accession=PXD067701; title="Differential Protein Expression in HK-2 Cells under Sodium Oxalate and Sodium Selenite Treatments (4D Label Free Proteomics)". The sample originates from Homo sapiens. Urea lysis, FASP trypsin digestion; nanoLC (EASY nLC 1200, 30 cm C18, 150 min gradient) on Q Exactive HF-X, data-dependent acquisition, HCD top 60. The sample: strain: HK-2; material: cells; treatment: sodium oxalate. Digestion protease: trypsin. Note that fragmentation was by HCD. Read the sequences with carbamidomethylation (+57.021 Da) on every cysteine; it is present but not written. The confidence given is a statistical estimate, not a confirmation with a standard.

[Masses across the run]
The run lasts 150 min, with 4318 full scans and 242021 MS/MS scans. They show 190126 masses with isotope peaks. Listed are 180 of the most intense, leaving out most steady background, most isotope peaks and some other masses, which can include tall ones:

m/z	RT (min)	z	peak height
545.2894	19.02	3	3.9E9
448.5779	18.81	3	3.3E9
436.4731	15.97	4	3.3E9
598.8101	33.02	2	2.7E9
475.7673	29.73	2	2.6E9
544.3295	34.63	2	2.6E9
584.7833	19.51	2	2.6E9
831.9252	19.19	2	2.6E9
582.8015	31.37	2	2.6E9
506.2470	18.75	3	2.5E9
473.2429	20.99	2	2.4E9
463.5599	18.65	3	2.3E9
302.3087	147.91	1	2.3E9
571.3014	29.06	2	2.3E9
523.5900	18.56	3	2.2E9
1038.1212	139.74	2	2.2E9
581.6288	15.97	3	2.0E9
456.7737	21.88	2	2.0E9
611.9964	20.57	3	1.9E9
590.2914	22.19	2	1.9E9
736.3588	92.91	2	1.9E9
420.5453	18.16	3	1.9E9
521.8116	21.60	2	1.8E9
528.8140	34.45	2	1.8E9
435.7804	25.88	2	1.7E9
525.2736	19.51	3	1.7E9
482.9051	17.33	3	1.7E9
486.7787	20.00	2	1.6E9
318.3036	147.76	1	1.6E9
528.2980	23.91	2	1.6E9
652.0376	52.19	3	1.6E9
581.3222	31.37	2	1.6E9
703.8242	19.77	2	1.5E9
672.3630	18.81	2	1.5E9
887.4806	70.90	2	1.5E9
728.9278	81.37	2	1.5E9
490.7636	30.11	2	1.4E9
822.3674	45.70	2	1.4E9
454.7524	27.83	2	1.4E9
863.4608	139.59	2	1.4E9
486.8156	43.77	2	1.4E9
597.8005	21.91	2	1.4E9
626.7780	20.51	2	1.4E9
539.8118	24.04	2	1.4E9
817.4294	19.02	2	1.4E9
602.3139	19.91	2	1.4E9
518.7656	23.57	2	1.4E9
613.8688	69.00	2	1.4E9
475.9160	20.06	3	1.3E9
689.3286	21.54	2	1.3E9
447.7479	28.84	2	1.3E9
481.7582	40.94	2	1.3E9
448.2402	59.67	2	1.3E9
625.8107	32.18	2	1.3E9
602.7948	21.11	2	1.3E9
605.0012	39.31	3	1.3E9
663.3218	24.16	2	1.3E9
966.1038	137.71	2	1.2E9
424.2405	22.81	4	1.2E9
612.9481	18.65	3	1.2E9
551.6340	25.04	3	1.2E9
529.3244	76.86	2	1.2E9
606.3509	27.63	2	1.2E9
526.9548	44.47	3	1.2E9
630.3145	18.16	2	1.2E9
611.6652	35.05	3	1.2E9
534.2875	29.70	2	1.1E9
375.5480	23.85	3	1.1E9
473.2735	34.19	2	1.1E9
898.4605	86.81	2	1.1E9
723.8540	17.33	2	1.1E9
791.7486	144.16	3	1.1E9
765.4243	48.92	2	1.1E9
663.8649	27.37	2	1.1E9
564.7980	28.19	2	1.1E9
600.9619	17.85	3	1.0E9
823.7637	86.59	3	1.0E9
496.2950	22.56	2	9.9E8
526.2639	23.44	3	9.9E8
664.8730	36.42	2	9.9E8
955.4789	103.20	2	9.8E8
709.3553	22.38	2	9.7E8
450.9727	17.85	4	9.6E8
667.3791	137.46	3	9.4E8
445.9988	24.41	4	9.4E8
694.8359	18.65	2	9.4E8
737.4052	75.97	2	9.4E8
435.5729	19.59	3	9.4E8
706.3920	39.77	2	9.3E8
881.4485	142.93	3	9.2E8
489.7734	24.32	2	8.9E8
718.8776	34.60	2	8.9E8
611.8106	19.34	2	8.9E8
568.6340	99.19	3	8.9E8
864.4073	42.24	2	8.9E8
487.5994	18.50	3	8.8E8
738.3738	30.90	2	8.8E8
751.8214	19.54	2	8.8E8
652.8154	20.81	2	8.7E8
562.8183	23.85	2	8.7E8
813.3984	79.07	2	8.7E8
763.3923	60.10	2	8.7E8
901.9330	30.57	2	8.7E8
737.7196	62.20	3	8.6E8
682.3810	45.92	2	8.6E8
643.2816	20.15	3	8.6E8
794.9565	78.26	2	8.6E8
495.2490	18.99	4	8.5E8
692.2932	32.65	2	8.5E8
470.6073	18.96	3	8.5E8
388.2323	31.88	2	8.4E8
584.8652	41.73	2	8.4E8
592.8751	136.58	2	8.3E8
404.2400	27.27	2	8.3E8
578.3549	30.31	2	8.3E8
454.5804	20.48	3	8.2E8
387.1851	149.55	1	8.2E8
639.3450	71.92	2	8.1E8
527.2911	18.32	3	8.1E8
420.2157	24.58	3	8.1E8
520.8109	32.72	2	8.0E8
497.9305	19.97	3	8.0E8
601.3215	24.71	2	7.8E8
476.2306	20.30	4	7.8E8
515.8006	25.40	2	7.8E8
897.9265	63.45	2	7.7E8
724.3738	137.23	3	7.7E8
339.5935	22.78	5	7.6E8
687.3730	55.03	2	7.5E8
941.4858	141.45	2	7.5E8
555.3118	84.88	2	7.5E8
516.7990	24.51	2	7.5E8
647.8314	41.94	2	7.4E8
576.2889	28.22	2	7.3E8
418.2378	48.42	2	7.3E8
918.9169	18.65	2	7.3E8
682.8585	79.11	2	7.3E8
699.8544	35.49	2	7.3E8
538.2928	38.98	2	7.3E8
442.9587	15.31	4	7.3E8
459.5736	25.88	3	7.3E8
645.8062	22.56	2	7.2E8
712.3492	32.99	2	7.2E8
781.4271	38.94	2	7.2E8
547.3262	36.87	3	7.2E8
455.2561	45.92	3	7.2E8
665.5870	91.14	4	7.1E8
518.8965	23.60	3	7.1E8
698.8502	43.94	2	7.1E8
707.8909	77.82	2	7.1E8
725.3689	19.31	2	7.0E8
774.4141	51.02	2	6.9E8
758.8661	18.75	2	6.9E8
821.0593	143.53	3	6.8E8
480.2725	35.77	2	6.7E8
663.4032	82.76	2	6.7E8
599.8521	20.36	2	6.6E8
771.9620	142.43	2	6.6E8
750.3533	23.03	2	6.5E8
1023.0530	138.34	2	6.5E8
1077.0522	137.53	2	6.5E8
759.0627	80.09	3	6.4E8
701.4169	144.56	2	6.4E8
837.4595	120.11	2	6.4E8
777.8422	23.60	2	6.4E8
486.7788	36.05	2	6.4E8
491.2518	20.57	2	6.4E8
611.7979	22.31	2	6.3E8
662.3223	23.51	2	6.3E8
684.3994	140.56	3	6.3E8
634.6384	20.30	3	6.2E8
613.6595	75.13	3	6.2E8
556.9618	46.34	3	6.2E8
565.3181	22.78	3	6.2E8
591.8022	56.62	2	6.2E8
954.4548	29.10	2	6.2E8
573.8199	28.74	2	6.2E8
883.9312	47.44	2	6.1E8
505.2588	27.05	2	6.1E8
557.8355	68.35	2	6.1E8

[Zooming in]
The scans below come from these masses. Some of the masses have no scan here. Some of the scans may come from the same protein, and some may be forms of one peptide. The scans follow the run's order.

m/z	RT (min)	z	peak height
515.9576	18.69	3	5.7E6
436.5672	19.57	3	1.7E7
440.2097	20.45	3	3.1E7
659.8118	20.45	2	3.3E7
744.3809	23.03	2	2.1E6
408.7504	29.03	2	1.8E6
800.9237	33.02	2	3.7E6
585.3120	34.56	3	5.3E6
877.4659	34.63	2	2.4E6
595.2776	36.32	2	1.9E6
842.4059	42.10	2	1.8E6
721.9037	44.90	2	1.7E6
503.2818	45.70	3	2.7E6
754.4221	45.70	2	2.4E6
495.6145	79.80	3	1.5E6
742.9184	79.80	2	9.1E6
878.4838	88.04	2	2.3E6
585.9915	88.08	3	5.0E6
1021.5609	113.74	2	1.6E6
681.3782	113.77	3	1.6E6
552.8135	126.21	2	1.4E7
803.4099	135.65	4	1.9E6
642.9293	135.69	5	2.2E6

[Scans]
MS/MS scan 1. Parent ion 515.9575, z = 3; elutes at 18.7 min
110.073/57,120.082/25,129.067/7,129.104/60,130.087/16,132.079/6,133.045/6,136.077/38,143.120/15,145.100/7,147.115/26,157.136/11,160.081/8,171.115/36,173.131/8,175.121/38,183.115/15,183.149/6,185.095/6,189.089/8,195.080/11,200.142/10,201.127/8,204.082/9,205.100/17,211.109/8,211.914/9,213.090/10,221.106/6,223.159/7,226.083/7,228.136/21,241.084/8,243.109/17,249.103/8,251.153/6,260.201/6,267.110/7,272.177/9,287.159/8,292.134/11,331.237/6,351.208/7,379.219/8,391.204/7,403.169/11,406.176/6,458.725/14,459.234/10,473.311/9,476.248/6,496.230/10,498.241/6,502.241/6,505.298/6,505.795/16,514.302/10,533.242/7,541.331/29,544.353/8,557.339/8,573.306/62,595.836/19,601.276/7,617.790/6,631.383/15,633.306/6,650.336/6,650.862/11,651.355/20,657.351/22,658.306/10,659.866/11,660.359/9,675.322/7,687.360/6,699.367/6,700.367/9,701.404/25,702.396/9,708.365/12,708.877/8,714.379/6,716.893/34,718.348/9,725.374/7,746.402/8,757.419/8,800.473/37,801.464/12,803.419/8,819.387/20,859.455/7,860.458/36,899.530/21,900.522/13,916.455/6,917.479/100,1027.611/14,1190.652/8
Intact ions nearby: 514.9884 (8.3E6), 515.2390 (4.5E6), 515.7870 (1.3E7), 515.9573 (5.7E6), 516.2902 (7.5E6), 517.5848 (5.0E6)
Match: INQYQVVKPTAER [high]
Labelled peaks: 136.08 imm. Y | 175.12 y1 | 200.14 a2 | 211.11 b2-NH3 | 228.14 b2 | 287.16 y5(2+) | 351.21 y6(2+) | 391.20 internal YQV | 406.18 internal NQY | 476.25 y4 | 502.24 b4-NH3 | 505.30 y9-H2O(2+) | 505.80 y9-NH3(2+) | 514.30 y9(2+) | 573.31 y5 | 595.84 y10(2+) | 650.86 y11-H2O(2+) | 651.36 y11-NH3(2+) | 659.87 y11(2+) | 701.40 y6 | 708.37 y12-NH3(2+) | 716.89 y12(2+) | 746.40 b6 | 800.47 y7 | 899.53 y8 | 1027.61 y9 | 1190.65 y10

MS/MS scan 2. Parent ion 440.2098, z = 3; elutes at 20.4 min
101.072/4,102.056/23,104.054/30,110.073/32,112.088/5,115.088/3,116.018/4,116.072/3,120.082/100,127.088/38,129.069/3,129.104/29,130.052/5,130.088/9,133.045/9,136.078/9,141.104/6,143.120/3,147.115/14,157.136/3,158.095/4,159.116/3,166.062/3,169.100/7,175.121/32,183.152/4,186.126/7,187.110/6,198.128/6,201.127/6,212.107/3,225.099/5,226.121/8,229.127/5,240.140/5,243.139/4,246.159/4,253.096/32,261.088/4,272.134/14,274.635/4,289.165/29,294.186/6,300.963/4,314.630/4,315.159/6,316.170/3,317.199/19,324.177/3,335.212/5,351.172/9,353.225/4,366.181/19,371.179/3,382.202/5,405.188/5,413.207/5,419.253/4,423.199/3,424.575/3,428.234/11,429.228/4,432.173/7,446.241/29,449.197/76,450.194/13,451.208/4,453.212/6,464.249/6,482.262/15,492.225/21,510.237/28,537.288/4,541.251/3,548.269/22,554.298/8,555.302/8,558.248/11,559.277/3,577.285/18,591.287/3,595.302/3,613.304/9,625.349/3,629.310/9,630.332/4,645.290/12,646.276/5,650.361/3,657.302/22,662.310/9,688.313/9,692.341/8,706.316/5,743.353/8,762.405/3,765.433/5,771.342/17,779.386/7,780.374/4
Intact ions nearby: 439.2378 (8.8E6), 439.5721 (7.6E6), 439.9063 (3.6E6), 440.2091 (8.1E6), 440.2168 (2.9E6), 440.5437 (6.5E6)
Match: DHLSGFNVCNR [high]
Labelled peaks: 110.07 imm. H | 112.09 imm. R-NH3 | 120.08 imm. F | 133.05 imm. C(cam) | 158.10 y1-NH3 | 175.12 y1 | 201.13 internal LS | 225.10 y3(2+) | 253.10 b2 | 272.13 y2-NH3 | 274.64 y4(2+) | 289.17 y2 | 366.18 b3 | 405.19 y6(2+) | 432.17 y3-NH3 | 449.20 y3 | 453.21 b4 | 492.23 b5-H2O | 510.24 b5 | 548.27 y4 | 629.31 a6 | 645.29 y5-NH3 | 657.30 b6 | 662.31 y5 | 743.35 a7 | 771.34 b7

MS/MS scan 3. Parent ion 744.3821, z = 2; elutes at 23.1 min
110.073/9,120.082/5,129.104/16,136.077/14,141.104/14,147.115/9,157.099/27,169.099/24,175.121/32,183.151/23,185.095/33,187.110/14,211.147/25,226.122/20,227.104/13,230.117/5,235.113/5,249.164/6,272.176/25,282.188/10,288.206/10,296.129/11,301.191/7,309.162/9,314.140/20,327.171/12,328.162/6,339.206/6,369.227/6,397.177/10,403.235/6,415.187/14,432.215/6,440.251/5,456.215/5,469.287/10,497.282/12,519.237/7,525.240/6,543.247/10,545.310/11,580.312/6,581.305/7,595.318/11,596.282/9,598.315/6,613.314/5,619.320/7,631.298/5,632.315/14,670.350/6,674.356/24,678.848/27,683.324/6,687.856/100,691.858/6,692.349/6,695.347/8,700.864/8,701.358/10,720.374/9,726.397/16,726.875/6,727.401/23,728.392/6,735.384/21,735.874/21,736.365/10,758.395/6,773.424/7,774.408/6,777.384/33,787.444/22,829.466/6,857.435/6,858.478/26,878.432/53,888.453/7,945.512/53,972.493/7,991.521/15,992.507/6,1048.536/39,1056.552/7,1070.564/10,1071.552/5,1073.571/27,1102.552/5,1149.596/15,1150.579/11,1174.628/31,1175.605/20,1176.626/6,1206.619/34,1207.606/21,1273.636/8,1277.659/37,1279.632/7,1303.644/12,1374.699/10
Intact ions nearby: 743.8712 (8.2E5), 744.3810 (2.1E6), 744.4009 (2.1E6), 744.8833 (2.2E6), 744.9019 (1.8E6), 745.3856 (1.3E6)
Match: SPETQSAIEQEIR [high]
Labelled peaks: 157.10 a2 | 175.12 y1 | 185.10 b2 | 288.21 y2 | 296.13 b3-H2O | 314.14 b3 | 397.18 b4-H2O | 415.19 b4 | 456.22 internal PETQ | 525.24 b5-H2O | 543.25 b5 | 545.31 y4 | 674.36 y5 | 691.86 y12-H2O(2+) | 692.35 y12-NH3(2+) | 700.86 y12(2+) | 787.44 y6 | 858.48 y7 | 945.51 y8 | 1056.55 y9-NH3 | 1073.57 y9 | 1174.63 y10

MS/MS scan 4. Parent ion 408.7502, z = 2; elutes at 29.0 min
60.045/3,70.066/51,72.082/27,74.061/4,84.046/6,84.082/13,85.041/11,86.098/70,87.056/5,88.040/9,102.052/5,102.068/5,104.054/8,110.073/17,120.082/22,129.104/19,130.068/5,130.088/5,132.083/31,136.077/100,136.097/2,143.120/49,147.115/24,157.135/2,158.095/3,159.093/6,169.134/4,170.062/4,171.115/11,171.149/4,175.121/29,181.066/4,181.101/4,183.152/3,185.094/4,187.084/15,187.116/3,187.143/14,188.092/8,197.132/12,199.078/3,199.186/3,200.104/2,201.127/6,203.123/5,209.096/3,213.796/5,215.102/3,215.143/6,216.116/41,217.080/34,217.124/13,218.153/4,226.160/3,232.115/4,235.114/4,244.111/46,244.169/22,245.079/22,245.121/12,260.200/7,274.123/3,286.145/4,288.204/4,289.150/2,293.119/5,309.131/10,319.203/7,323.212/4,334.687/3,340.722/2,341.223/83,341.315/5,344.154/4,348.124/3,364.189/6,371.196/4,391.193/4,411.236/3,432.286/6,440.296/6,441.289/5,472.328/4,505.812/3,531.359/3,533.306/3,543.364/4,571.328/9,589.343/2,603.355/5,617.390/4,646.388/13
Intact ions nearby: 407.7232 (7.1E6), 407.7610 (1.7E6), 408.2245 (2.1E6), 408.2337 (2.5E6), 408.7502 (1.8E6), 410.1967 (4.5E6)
Match: GLDVLTAK [fairly high]
Labelled peaks: 72.08 imm. V | 74.06 imm. T | 84.08 imm. K-NH3 | 86.10 imm. L/I | 88.04 imm. D | 129.10 y1-H2O | 130.09 y1-NH3 | 143.12 a2 | 147.12 y1 | 171.12 b2 | 201.13 y2-NH3 | 218.15 y2 | 286.15 b3 | 319.20 y3 | 432.29 y4 | 531.36 y5 | 646.39 y6

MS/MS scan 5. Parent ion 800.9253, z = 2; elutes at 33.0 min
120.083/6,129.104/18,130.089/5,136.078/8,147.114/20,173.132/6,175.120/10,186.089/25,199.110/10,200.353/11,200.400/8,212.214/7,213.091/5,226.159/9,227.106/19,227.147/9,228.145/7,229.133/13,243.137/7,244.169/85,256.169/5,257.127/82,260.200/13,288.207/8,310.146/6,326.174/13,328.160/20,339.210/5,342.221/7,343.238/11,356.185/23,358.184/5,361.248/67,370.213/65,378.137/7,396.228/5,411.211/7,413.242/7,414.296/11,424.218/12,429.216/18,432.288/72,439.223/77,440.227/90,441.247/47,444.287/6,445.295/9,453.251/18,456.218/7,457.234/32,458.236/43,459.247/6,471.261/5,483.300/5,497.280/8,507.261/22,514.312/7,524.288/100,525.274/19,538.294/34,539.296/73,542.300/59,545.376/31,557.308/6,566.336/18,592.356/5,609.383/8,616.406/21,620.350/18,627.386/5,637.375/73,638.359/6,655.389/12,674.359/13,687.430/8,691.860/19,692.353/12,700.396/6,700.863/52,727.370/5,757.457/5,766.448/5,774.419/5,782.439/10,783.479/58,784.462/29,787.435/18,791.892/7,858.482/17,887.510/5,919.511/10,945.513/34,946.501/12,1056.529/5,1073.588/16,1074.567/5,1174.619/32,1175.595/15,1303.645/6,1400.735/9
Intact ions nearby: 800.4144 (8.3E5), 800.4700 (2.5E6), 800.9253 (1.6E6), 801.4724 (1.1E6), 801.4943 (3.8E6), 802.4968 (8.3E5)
Compared with scan 3, this peptide measures about 113.09 Da heavier. The peaks in common include scan 3's y2, y5, y6, y7, y8, y9, y10 and y12(2+).
Match: LSPETQSAIEQEIR [fairly high]
Labelled peaks: 173.13 a2 | 175.12 y1 | 288.21 y2 | 674.36 y5 | 691.86 y12-H2O(2+) | 692.35 y12-NH3(2+) | 700.86 y12(2+) | 787.44 y6 | 858.48 y7 | 945.51 y8 | 1056.53 b10 | 1073.59 y9 | 1174.62 y10 | 1303.65 y11 | 1400.74 y12

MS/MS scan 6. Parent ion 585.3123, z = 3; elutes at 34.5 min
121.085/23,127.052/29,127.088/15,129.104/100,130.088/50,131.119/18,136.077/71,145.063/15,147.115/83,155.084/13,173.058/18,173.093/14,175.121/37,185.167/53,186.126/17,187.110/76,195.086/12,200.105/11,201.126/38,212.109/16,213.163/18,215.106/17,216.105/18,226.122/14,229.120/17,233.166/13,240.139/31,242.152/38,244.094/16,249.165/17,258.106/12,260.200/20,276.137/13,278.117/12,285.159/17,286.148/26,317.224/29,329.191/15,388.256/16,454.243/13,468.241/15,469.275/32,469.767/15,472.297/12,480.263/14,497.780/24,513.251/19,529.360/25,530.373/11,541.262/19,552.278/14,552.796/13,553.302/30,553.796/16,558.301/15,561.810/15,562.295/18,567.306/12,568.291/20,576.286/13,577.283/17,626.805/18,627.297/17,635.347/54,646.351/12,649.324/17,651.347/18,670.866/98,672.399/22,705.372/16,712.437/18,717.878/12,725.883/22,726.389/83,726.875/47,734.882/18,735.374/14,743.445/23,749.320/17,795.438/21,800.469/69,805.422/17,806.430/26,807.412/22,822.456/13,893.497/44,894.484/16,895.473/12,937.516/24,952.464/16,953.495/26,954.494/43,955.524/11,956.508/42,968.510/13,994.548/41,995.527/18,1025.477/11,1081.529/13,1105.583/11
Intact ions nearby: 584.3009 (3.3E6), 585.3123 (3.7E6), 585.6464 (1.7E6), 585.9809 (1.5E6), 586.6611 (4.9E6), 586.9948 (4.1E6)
Match: GDLQAFQGHGAGNLAGLK [high]
Labelled peaks: 129.10 y1-H2O | 130.09 y1-NH3 | 145.06 a2 | 147.12 y1 | 173.06 b2 | 242.15 internal LAG | 260.20 y2 | 285.16 internal GNL | 286.15 b3 | 317.22 y3 | 388.26 y4 | 469.28 y10(2+) | 497.78 y11(2+) | 553.30 y12-NH3(2+) | 561.81 y12(2+) | 627.30 b13(2+) | 635.35 y13(2+) | 670.87 y14(2+) | 672.40 y7 | 726.39 y15-NH3(2+) | 734.88 y15(2+) | 743.45 y8 | 800.47 y9 | 937.52 y10 | 994.55 y11 | 1105.58 y12-NH3

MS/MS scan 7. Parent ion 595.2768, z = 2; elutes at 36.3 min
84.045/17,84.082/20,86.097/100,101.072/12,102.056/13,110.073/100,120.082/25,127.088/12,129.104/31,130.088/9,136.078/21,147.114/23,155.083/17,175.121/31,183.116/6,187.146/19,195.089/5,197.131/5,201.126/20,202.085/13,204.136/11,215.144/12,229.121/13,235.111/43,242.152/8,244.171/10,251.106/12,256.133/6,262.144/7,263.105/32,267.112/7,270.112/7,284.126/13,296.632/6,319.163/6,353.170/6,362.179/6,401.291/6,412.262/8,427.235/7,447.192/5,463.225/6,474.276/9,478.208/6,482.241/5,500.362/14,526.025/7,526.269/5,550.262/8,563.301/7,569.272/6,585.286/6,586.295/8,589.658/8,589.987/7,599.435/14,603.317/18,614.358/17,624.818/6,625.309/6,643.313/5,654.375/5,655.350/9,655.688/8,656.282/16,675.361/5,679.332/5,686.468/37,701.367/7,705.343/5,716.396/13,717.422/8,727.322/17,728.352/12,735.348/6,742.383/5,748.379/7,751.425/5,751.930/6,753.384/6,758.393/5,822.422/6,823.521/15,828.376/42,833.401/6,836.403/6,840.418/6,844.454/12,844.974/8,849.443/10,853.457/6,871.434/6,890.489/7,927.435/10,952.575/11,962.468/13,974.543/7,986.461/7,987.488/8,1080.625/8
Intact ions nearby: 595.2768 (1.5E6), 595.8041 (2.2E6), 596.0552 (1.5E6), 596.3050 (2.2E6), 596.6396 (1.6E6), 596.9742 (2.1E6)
Match: DFVTASSFCR [high]
Labelled peaks: 120.08 imm. F | 175.12 y1 | 235.11 a2 | 263.11 b2 | 362.18 b3 | 463.23 b4 | 656.28 y5 | 727.32 y6 | 828.38 y7 | 927.44 y8

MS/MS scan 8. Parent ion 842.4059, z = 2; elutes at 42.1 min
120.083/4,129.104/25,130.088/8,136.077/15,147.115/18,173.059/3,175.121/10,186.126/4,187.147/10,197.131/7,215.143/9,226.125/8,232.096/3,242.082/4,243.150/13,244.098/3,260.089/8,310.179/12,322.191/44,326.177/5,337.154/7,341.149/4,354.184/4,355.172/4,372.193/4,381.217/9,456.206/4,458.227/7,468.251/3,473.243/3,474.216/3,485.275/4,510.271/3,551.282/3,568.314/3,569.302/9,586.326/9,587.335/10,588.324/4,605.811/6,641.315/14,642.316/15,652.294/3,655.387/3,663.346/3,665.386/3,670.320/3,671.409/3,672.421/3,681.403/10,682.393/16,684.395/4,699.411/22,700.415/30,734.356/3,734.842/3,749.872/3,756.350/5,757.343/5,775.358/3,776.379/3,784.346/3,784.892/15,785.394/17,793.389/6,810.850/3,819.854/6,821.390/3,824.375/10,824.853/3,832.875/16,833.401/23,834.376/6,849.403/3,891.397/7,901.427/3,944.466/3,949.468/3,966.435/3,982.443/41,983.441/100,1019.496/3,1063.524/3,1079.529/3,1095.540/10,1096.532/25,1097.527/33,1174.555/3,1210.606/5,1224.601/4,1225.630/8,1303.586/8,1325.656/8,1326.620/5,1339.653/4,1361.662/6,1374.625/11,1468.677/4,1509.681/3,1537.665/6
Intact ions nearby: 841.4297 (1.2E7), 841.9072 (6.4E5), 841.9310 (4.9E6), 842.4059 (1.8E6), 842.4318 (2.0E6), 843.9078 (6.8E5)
Match: DGSVDFNRPWEAYK [high]
Labelled peaks: 120.08 imm. F | 129.10 y1-H2O | 130.09 y1-NH3 | 136.08 imm. Y | 147.12 y1 | 173.06 b2 | 232.10 a3 | 242.08 b3-H2O | 260.09 b3 | 310.18 y2 | 341.15 b4-H2O | 381.22 y3 | 510.27 y4 | 605.81 y9(2+) | 652.29 b11(2+) | 776.38 y13-NH3(2+) | 784.89 y13(2+) | 785.39 y13(2+)+i | 793.39 y6 | 833.40 precursor-H2O(2+) | 891.40 b8 | 1063.52 y8 | 1174.56 b10 | 1210.61 y9 | 1303.59 b11 | 1325.66 y10 | 1374.63 b12 | 1509.68 a13 | 1537.67 b13

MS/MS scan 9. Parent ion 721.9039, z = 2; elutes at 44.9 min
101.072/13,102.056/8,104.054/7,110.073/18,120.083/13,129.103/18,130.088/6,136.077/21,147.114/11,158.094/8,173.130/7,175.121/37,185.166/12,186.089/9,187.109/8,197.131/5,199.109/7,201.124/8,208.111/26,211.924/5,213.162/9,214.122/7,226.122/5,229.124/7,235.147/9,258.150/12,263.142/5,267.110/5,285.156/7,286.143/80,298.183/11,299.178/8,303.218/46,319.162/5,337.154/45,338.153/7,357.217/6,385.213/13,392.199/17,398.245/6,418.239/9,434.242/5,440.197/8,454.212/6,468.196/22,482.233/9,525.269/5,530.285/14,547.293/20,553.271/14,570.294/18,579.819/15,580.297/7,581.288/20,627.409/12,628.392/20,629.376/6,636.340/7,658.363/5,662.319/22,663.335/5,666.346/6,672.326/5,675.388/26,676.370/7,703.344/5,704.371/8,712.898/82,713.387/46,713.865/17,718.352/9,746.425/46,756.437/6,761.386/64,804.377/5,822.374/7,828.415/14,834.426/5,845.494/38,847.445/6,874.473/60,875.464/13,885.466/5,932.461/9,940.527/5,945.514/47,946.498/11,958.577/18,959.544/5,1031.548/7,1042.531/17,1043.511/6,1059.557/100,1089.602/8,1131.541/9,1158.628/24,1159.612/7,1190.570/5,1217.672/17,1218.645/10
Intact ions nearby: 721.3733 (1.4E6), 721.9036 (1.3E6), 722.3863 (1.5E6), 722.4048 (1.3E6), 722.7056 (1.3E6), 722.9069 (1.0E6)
Match: QPQMLVAGATSIAR [high]
Labelled peaks: 101.07 a1 | 104.05 imm. M | 158.09 y1-NH3 | 175.12 y1 | 208.11 b2-H2O | 226.12 b2 | 337.15 b3-NH3 | 468.20 b4-NH3 | 580.30 b5-H2O | 581.29 b5-NH3 | 658.36 y7-NH3 | 675.39 y7 | 712.90 precursor-H2O(2+) | 713.39 precursor-NH3(2+) | 746.43 y8 | 845.49 y9 | 958.58 y10 | 1089.60 y11 | 1217.67 y12

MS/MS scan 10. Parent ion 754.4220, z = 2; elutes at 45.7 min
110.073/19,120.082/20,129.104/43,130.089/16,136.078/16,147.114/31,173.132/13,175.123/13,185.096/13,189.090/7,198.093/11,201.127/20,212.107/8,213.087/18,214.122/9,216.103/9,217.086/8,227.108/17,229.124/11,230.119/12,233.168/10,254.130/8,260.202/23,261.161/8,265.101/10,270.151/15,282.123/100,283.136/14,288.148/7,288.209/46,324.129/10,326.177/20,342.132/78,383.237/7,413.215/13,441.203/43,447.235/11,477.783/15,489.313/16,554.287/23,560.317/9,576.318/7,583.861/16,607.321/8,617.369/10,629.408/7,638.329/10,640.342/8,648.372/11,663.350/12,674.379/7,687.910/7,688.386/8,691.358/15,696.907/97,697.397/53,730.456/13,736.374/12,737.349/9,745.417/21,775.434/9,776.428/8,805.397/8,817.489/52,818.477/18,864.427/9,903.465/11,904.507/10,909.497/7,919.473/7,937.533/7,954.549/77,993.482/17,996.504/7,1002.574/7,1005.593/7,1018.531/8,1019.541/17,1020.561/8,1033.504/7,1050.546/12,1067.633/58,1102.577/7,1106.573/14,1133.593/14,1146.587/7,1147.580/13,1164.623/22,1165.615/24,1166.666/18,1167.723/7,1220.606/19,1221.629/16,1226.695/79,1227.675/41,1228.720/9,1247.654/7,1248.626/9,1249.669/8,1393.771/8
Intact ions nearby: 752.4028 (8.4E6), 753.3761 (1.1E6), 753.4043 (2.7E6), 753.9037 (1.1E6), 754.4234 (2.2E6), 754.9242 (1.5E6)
Match: DPEVLHSLQTQLK [high]
Labelled peaks: 110.07 imm. H | 129.10 y1-H2O | 130.09 y1-NH3 | 147.11 y1 | 185.10 a2 | 213.09 b2 | 260.20 y2 | 324.13 b3-H2O | 326.18 internal PEV | 342.13 b3 | 441.20 b4 | 477.78 y8(2+) | 489.31 y4 | 554.29 b5 | 576.32 internal PEVLH | 583.86 y10(2+) | 617.37 y5 | 648.37 y11(2+) | 663.35 a6 | 687.91 y12-H2O(2+) | 688.39 y12-NH3(2+) | 691.36 b6 | 696.91 y12(2+) | 730.46 y6 | 745.42 precursor-H2O(2+) | 817.49 y7 | 937.53 y8-NH3 | 954.55 y8 | 1019.54 b9 | 1067.63 y9 | 1102.58 b10-H2O | 1248.63 b11

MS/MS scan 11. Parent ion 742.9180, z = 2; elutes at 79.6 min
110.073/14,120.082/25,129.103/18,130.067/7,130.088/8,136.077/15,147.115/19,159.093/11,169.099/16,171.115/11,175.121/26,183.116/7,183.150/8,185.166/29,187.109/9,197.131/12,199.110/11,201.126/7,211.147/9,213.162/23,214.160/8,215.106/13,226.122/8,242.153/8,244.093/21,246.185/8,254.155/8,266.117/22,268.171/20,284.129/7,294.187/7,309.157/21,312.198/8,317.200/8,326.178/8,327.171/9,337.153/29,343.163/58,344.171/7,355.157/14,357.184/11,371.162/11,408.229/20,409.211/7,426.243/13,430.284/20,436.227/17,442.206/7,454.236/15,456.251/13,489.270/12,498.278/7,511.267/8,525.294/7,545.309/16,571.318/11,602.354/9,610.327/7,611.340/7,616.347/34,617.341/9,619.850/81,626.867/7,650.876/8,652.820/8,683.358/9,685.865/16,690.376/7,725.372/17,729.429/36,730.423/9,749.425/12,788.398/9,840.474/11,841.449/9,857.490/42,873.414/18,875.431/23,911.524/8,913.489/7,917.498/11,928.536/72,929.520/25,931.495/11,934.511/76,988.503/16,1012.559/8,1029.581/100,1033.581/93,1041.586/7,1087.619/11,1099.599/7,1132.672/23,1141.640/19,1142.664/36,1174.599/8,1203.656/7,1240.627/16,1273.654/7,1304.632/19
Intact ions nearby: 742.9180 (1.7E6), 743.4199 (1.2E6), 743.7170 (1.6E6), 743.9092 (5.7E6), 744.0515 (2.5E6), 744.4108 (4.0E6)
Match: VDQLTAQLADLAAR [high]
Labelled peaks: 175.12 y1 | 187.11 a2 | 215.11 b2 | 317.20 y3 | 343.16 b3 | 430.28 y4 | 456.25 b4 | 545.31 y5 | 610.33 b6-H2O | 616.35 y6 | 626.87 y12-H2O(2+) | 729.43 y7 | 840.47 y8-NH3 | 857.49 y8 | 928.54 y9 | 1012.56 y10-NH3 | 1029.58 y10 | 1142.66 y11

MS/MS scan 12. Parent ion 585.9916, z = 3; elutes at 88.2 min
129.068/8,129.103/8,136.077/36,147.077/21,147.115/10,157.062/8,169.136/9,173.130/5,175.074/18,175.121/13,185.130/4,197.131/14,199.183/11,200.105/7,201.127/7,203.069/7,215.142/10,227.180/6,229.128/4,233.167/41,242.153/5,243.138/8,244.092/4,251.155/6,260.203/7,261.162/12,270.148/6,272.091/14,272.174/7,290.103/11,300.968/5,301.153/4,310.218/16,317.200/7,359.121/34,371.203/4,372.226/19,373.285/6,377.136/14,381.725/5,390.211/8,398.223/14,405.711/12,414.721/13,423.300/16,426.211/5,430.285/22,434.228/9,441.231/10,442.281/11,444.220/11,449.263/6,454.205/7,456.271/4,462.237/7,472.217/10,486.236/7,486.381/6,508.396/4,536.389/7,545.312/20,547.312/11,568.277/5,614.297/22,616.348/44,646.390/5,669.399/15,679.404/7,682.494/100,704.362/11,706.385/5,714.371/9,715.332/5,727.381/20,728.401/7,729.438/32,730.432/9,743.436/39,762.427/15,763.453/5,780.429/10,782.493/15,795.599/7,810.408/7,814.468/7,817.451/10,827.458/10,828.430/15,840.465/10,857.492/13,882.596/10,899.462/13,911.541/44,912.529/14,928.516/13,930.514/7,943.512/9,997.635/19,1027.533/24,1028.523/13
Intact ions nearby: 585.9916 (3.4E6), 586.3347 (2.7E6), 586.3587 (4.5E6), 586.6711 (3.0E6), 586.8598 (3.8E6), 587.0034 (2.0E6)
Relative to scan 11, the neutral mass is about 271.13 Da heavier. Shared peaks include that scan's y1, y3, y4, y5, y6, y7, y8 and y9. Moved by the same mass: scan 11's b2 to 486.24 (b4 here), b3 to 614.30 (b5 here), b4 to 727.38 (b6 here).
Match: DRVDQLTAQLADLAAR [high]
Labelled peaks: 175.12 y1 | 229.13 y2-NH3 | 301.15 internal TAQ | 317.20 y3 | 371.20 b3 | 405.71 b7-H2O(2+) | 414.72 b7(2+) | 430.29 y4 | 441.23 b8-H2O(2+) | 486.24 b4 | 545.31 y5 | 614.30 b5 | 616.35 y6 | 727.38 b6 | 729.44 y7 | 810.41 b7-H2O | 828.43 b7 | 840.47 y8-NH3 | 857.49 y8 | 899.46 b8 | 928.52 y9 | 1027.53 b9

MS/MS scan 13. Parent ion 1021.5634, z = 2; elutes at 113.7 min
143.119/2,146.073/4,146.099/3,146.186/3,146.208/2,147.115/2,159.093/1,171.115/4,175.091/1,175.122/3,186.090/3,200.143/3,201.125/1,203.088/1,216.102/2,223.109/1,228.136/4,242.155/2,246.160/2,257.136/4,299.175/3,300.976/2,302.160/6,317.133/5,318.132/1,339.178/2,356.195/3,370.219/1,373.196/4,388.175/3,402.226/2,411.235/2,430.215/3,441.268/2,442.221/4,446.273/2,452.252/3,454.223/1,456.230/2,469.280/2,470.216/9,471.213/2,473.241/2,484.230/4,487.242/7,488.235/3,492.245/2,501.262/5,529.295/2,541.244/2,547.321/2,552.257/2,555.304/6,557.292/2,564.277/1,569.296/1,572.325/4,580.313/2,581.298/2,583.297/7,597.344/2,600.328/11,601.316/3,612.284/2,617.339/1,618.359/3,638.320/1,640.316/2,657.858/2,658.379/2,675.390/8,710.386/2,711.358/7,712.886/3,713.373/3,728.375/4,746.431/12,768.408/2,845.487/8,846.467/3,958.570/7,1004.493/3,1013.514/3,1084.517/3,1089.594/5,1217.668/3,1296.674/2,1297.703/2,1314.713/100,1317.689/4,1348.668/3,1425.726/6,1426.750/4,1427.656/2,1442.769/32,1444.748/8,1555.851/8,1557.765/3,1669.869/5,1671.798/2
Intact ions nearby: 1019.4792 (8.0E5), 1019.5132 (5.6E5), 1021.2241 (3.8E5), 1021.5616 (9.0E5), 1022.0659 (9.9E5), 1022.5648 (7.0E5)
Relative to scan 9, the neutral mass is about 599.32 Da heavier. The peaks in common include that scan's y1, y7, y9, y10, y11 and y12.
Match: VAMANIQPQMLVAGATSIAR [high]
Labelled peaks: 143.12 a2 | 171.12 b2 | 175.12 y1 | 201.13 internal SI | 228.14 internal NI | 246.16 y2 | 356.20 internal NIQ | 373.20 b4 | 430.22 internal MANI | 446.27 y4 | 487.24 b5 | 547.32 y5 | 572.33 a6 | 583.30 b6-NH3 | 600.33 b6 | 618.36 y6 | 657.86 y13(2+) | 675.39 y7 | 711.36 b7-NH3 | 712.89 y14-H2O(2+) | 713.37 y14-NH3(2+) | 728.38 b7 | 845.49 y9 | 958.57 y10 | 1084.52 b10 | 1089.59 y11 | 1217.67 y12 | 1296.67 b12 | 1297.70 y13-NH3 | 1314.71 y13 | 1425.73 y14-NH3 | 1442.77 y14 | 1555.85 y15

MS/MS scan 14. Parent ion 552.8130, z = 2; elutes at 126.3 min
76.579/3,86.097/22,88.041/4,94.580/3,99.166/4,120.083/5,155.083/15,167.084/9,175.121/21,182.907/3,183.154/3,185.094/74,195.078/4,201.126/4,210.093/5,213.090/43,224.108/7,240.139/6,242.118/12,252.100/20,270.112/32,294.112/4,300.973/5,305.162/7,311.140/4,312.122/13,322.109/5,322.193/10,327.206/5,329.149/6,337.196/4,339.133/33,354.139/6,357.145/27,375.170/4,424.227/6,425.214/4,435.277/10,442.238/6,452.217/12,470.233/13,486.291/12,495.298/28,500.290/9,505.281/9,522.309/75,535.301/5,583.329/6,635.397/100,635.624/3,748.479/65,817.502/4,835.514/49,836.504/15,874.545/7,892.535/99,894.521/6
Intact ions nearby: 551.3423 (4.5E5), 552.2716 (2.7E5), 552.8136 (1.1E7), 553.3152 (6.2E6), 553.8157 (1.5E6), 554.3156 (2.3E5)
Match: DPGSLLSLFR [high]
Labelled peaks: 86.10 imm. L/I | 88.04 a1 | 120.08 imm. F | 155.08 internal PG | 175.12 y1 | 185.09 a2 | 195.08 b2-H2O | 201.13 internal SL | 213.09 b2 | 242.12 a3 | 252.10 b3-H2O | 270.11 b3 | 305.16 y2-NH3 | 322.19 y2 | 329.15 a4 | 339.13 b4-H2O | 357.15 b4 | 435.28 y3 | 442.24 a5 | 452.22 b5-H2O | 470.23 b5 | 486.29 y9-H2O(2+) | 495.30 y9(2+) | 505.28 y4-NH3 | 522.31 y4 | 635.40 y5 | 748.48 y6 | 817.50 y7-H2O | 835.51 y7 | 892.54 y8

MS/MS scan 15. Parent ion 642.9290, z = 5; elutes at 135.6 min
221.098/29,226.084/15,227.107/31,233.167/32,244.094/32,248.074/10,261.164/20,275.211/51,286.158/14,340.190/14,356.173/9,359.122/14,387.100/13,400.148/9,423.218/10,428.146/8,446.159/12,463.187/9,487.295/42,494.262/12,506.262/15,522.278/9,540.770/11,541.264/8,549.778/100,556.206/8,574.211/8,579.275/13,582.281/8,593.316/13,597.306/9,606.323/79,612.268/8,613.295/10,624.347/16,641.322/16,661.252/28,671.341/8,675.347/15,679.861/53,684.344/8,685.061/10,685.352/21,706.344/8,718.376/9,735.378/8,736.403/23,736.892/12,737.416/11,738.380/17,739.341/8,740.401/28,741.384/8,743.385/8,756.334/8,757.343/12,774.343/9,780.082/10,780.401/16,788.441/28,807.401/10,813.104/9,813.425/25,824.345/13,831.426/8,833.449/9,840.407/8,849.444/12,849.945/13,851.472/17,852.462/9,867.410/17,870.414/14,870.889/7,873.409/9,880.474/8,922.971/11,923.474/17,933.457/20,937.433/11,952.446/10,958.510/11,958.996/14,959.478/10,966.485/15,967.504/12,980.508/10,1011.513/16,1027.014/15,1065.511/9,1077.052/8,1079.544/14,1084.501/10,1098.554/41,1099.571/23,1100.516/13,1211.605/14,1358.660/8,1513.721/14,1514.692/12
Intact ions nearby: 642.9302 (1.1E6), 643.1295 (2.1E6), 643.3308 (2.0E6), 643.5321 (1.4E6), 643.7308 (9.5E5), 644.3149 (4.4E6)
Match: NEDSQSIVWVHAFPELFLSCLNHPDKK [high]
Labelled peaks: 226.08 b2-H2O | 233.17 internal LF-CO | 244.09 b2 | 248.07 internal SC | 261.16 internal LF | 275.21 y2 | 286.16 internal VW | 340.19 internal PEL | 356.17 internal HAF | 359.12 b3 | 423.22 internal WVH | 428.15 b4-H2O | 446.16 b4 | 487.30 y4 | 506.26 y8(2+) | 540.77 y9-H2O(2+) | 541.26 y9-NH3(2+) | 549.78 y9(2+) | 556.21 b5-H2O | 574.21 b5 | 597.31 y10-H2O(2+) | 606.32 y10(2+) | 624.35 y5 | 661.25 b6 | 671.34 y11-NH3(2+) | 679.86 y11(2+) | 736.40 y12(2+) | 738.38 y6 | 756.33 b7-H2O | 757.34 b13(2+) | 774.34 b7 | 780.08 y19(3+) | 813.10 y20(3+) | 833.45 y7-H2O | 849.44 y14(2+) | 849.95 y14(2+)+i | 851.47 y7 | 870.41 b15(2+) | 873.41 b8 | 922.97 y15(2+) | 923.47 y15(2+)+i | 958.51 y16(2+) | 1011.51 y8 | 1027.01 y17(2+) | 1098.55 y9 | 1211.61 y10 | 1513.72 b13

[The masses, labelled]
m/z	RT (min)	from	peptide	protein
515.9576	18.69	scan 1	INQYQVVKPTAER	USP10
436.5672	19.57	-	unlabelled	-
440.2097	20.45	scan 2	DHLSGFNVCNR	SF3B6
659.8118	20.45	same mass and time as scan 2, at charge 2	DHLSGFNVCNR	SF3B6
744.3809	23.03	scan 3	SPETQSAIEQEIR	YME1L1
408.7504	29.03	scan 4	GLDVLTAK	VCL
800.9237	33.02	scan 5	LSPETQSAIEQEIR	YME1L1
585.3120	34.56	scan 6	GDLQAFQGHGAGNLAGLK	SLC3A2
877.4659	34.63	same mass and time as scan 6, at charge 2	GDLQAFQGHGAGNLAGLK	SLC3A2
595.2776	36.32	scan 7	DFVTASSFCR	IMP3
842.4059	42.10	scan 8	DGSVDFNRPWEAYK	ANGPTL4
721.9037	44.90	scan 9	QPQMLVAGATSIAR	VCL
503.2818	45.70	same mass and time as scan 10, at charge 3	DPEVLHSLQTQLK	ANGPTL4
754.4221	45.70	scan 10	DPEVLHSLQTQLK	ANGPTL4
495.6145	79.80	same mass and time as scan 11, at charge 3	VDQLTAQLADLAAR	VCL
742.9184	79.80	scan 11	VDQLTAQLADLAAR	VCL
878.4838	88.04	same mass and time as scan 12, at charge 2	DRVDQLTAQLADLAAR	VCL
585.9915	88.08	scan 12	DRVDQLTAQLADLAAR	VCL
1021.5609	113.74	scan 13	VAMANIQPQMLVAGATSIAR	VCL
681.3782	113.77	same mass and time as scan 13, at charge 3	VAMANIQPQMLVAGATSIAR	VCL
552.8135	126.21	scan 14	DPGSLLSLFR	SLC3A2
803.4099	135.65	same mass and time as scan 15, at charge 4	NEDSQSIVWVHAFPELFLSCLNHPDKK	ATXN10
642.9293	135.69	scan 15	NEDSQSIVWVHAFPELFLSCLNHPDKK	ATXN10

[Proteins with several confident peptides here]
- Scans 3 and 5: 2 peptides of ATP-dependent zinc metalloprotease YME1L1 (YME1L1, Q96TA2). These scans cover residues 709-722 of its 773 residues.
- Scans 4, 9, 11, 12 and 13: 5 peptides of Vinculin (VCL, P18206). These scans cover residues 359-366, 546-561 and 739-758 of its 1134 residues.
- Scans 6 and 14: 2 peptides of Amino acid transporter heavy chain SLC3A2 (SLC3A2, P08195). These scans cover residues 228-245 and 515-524 of its 630 residues.
- Scans 8 and 10: 2 peptides of Angiopoietin-related protein 4 (ANGPTL4, Q9BY76). These scans cover residues 98-110 and 232-245 of its 406 residues.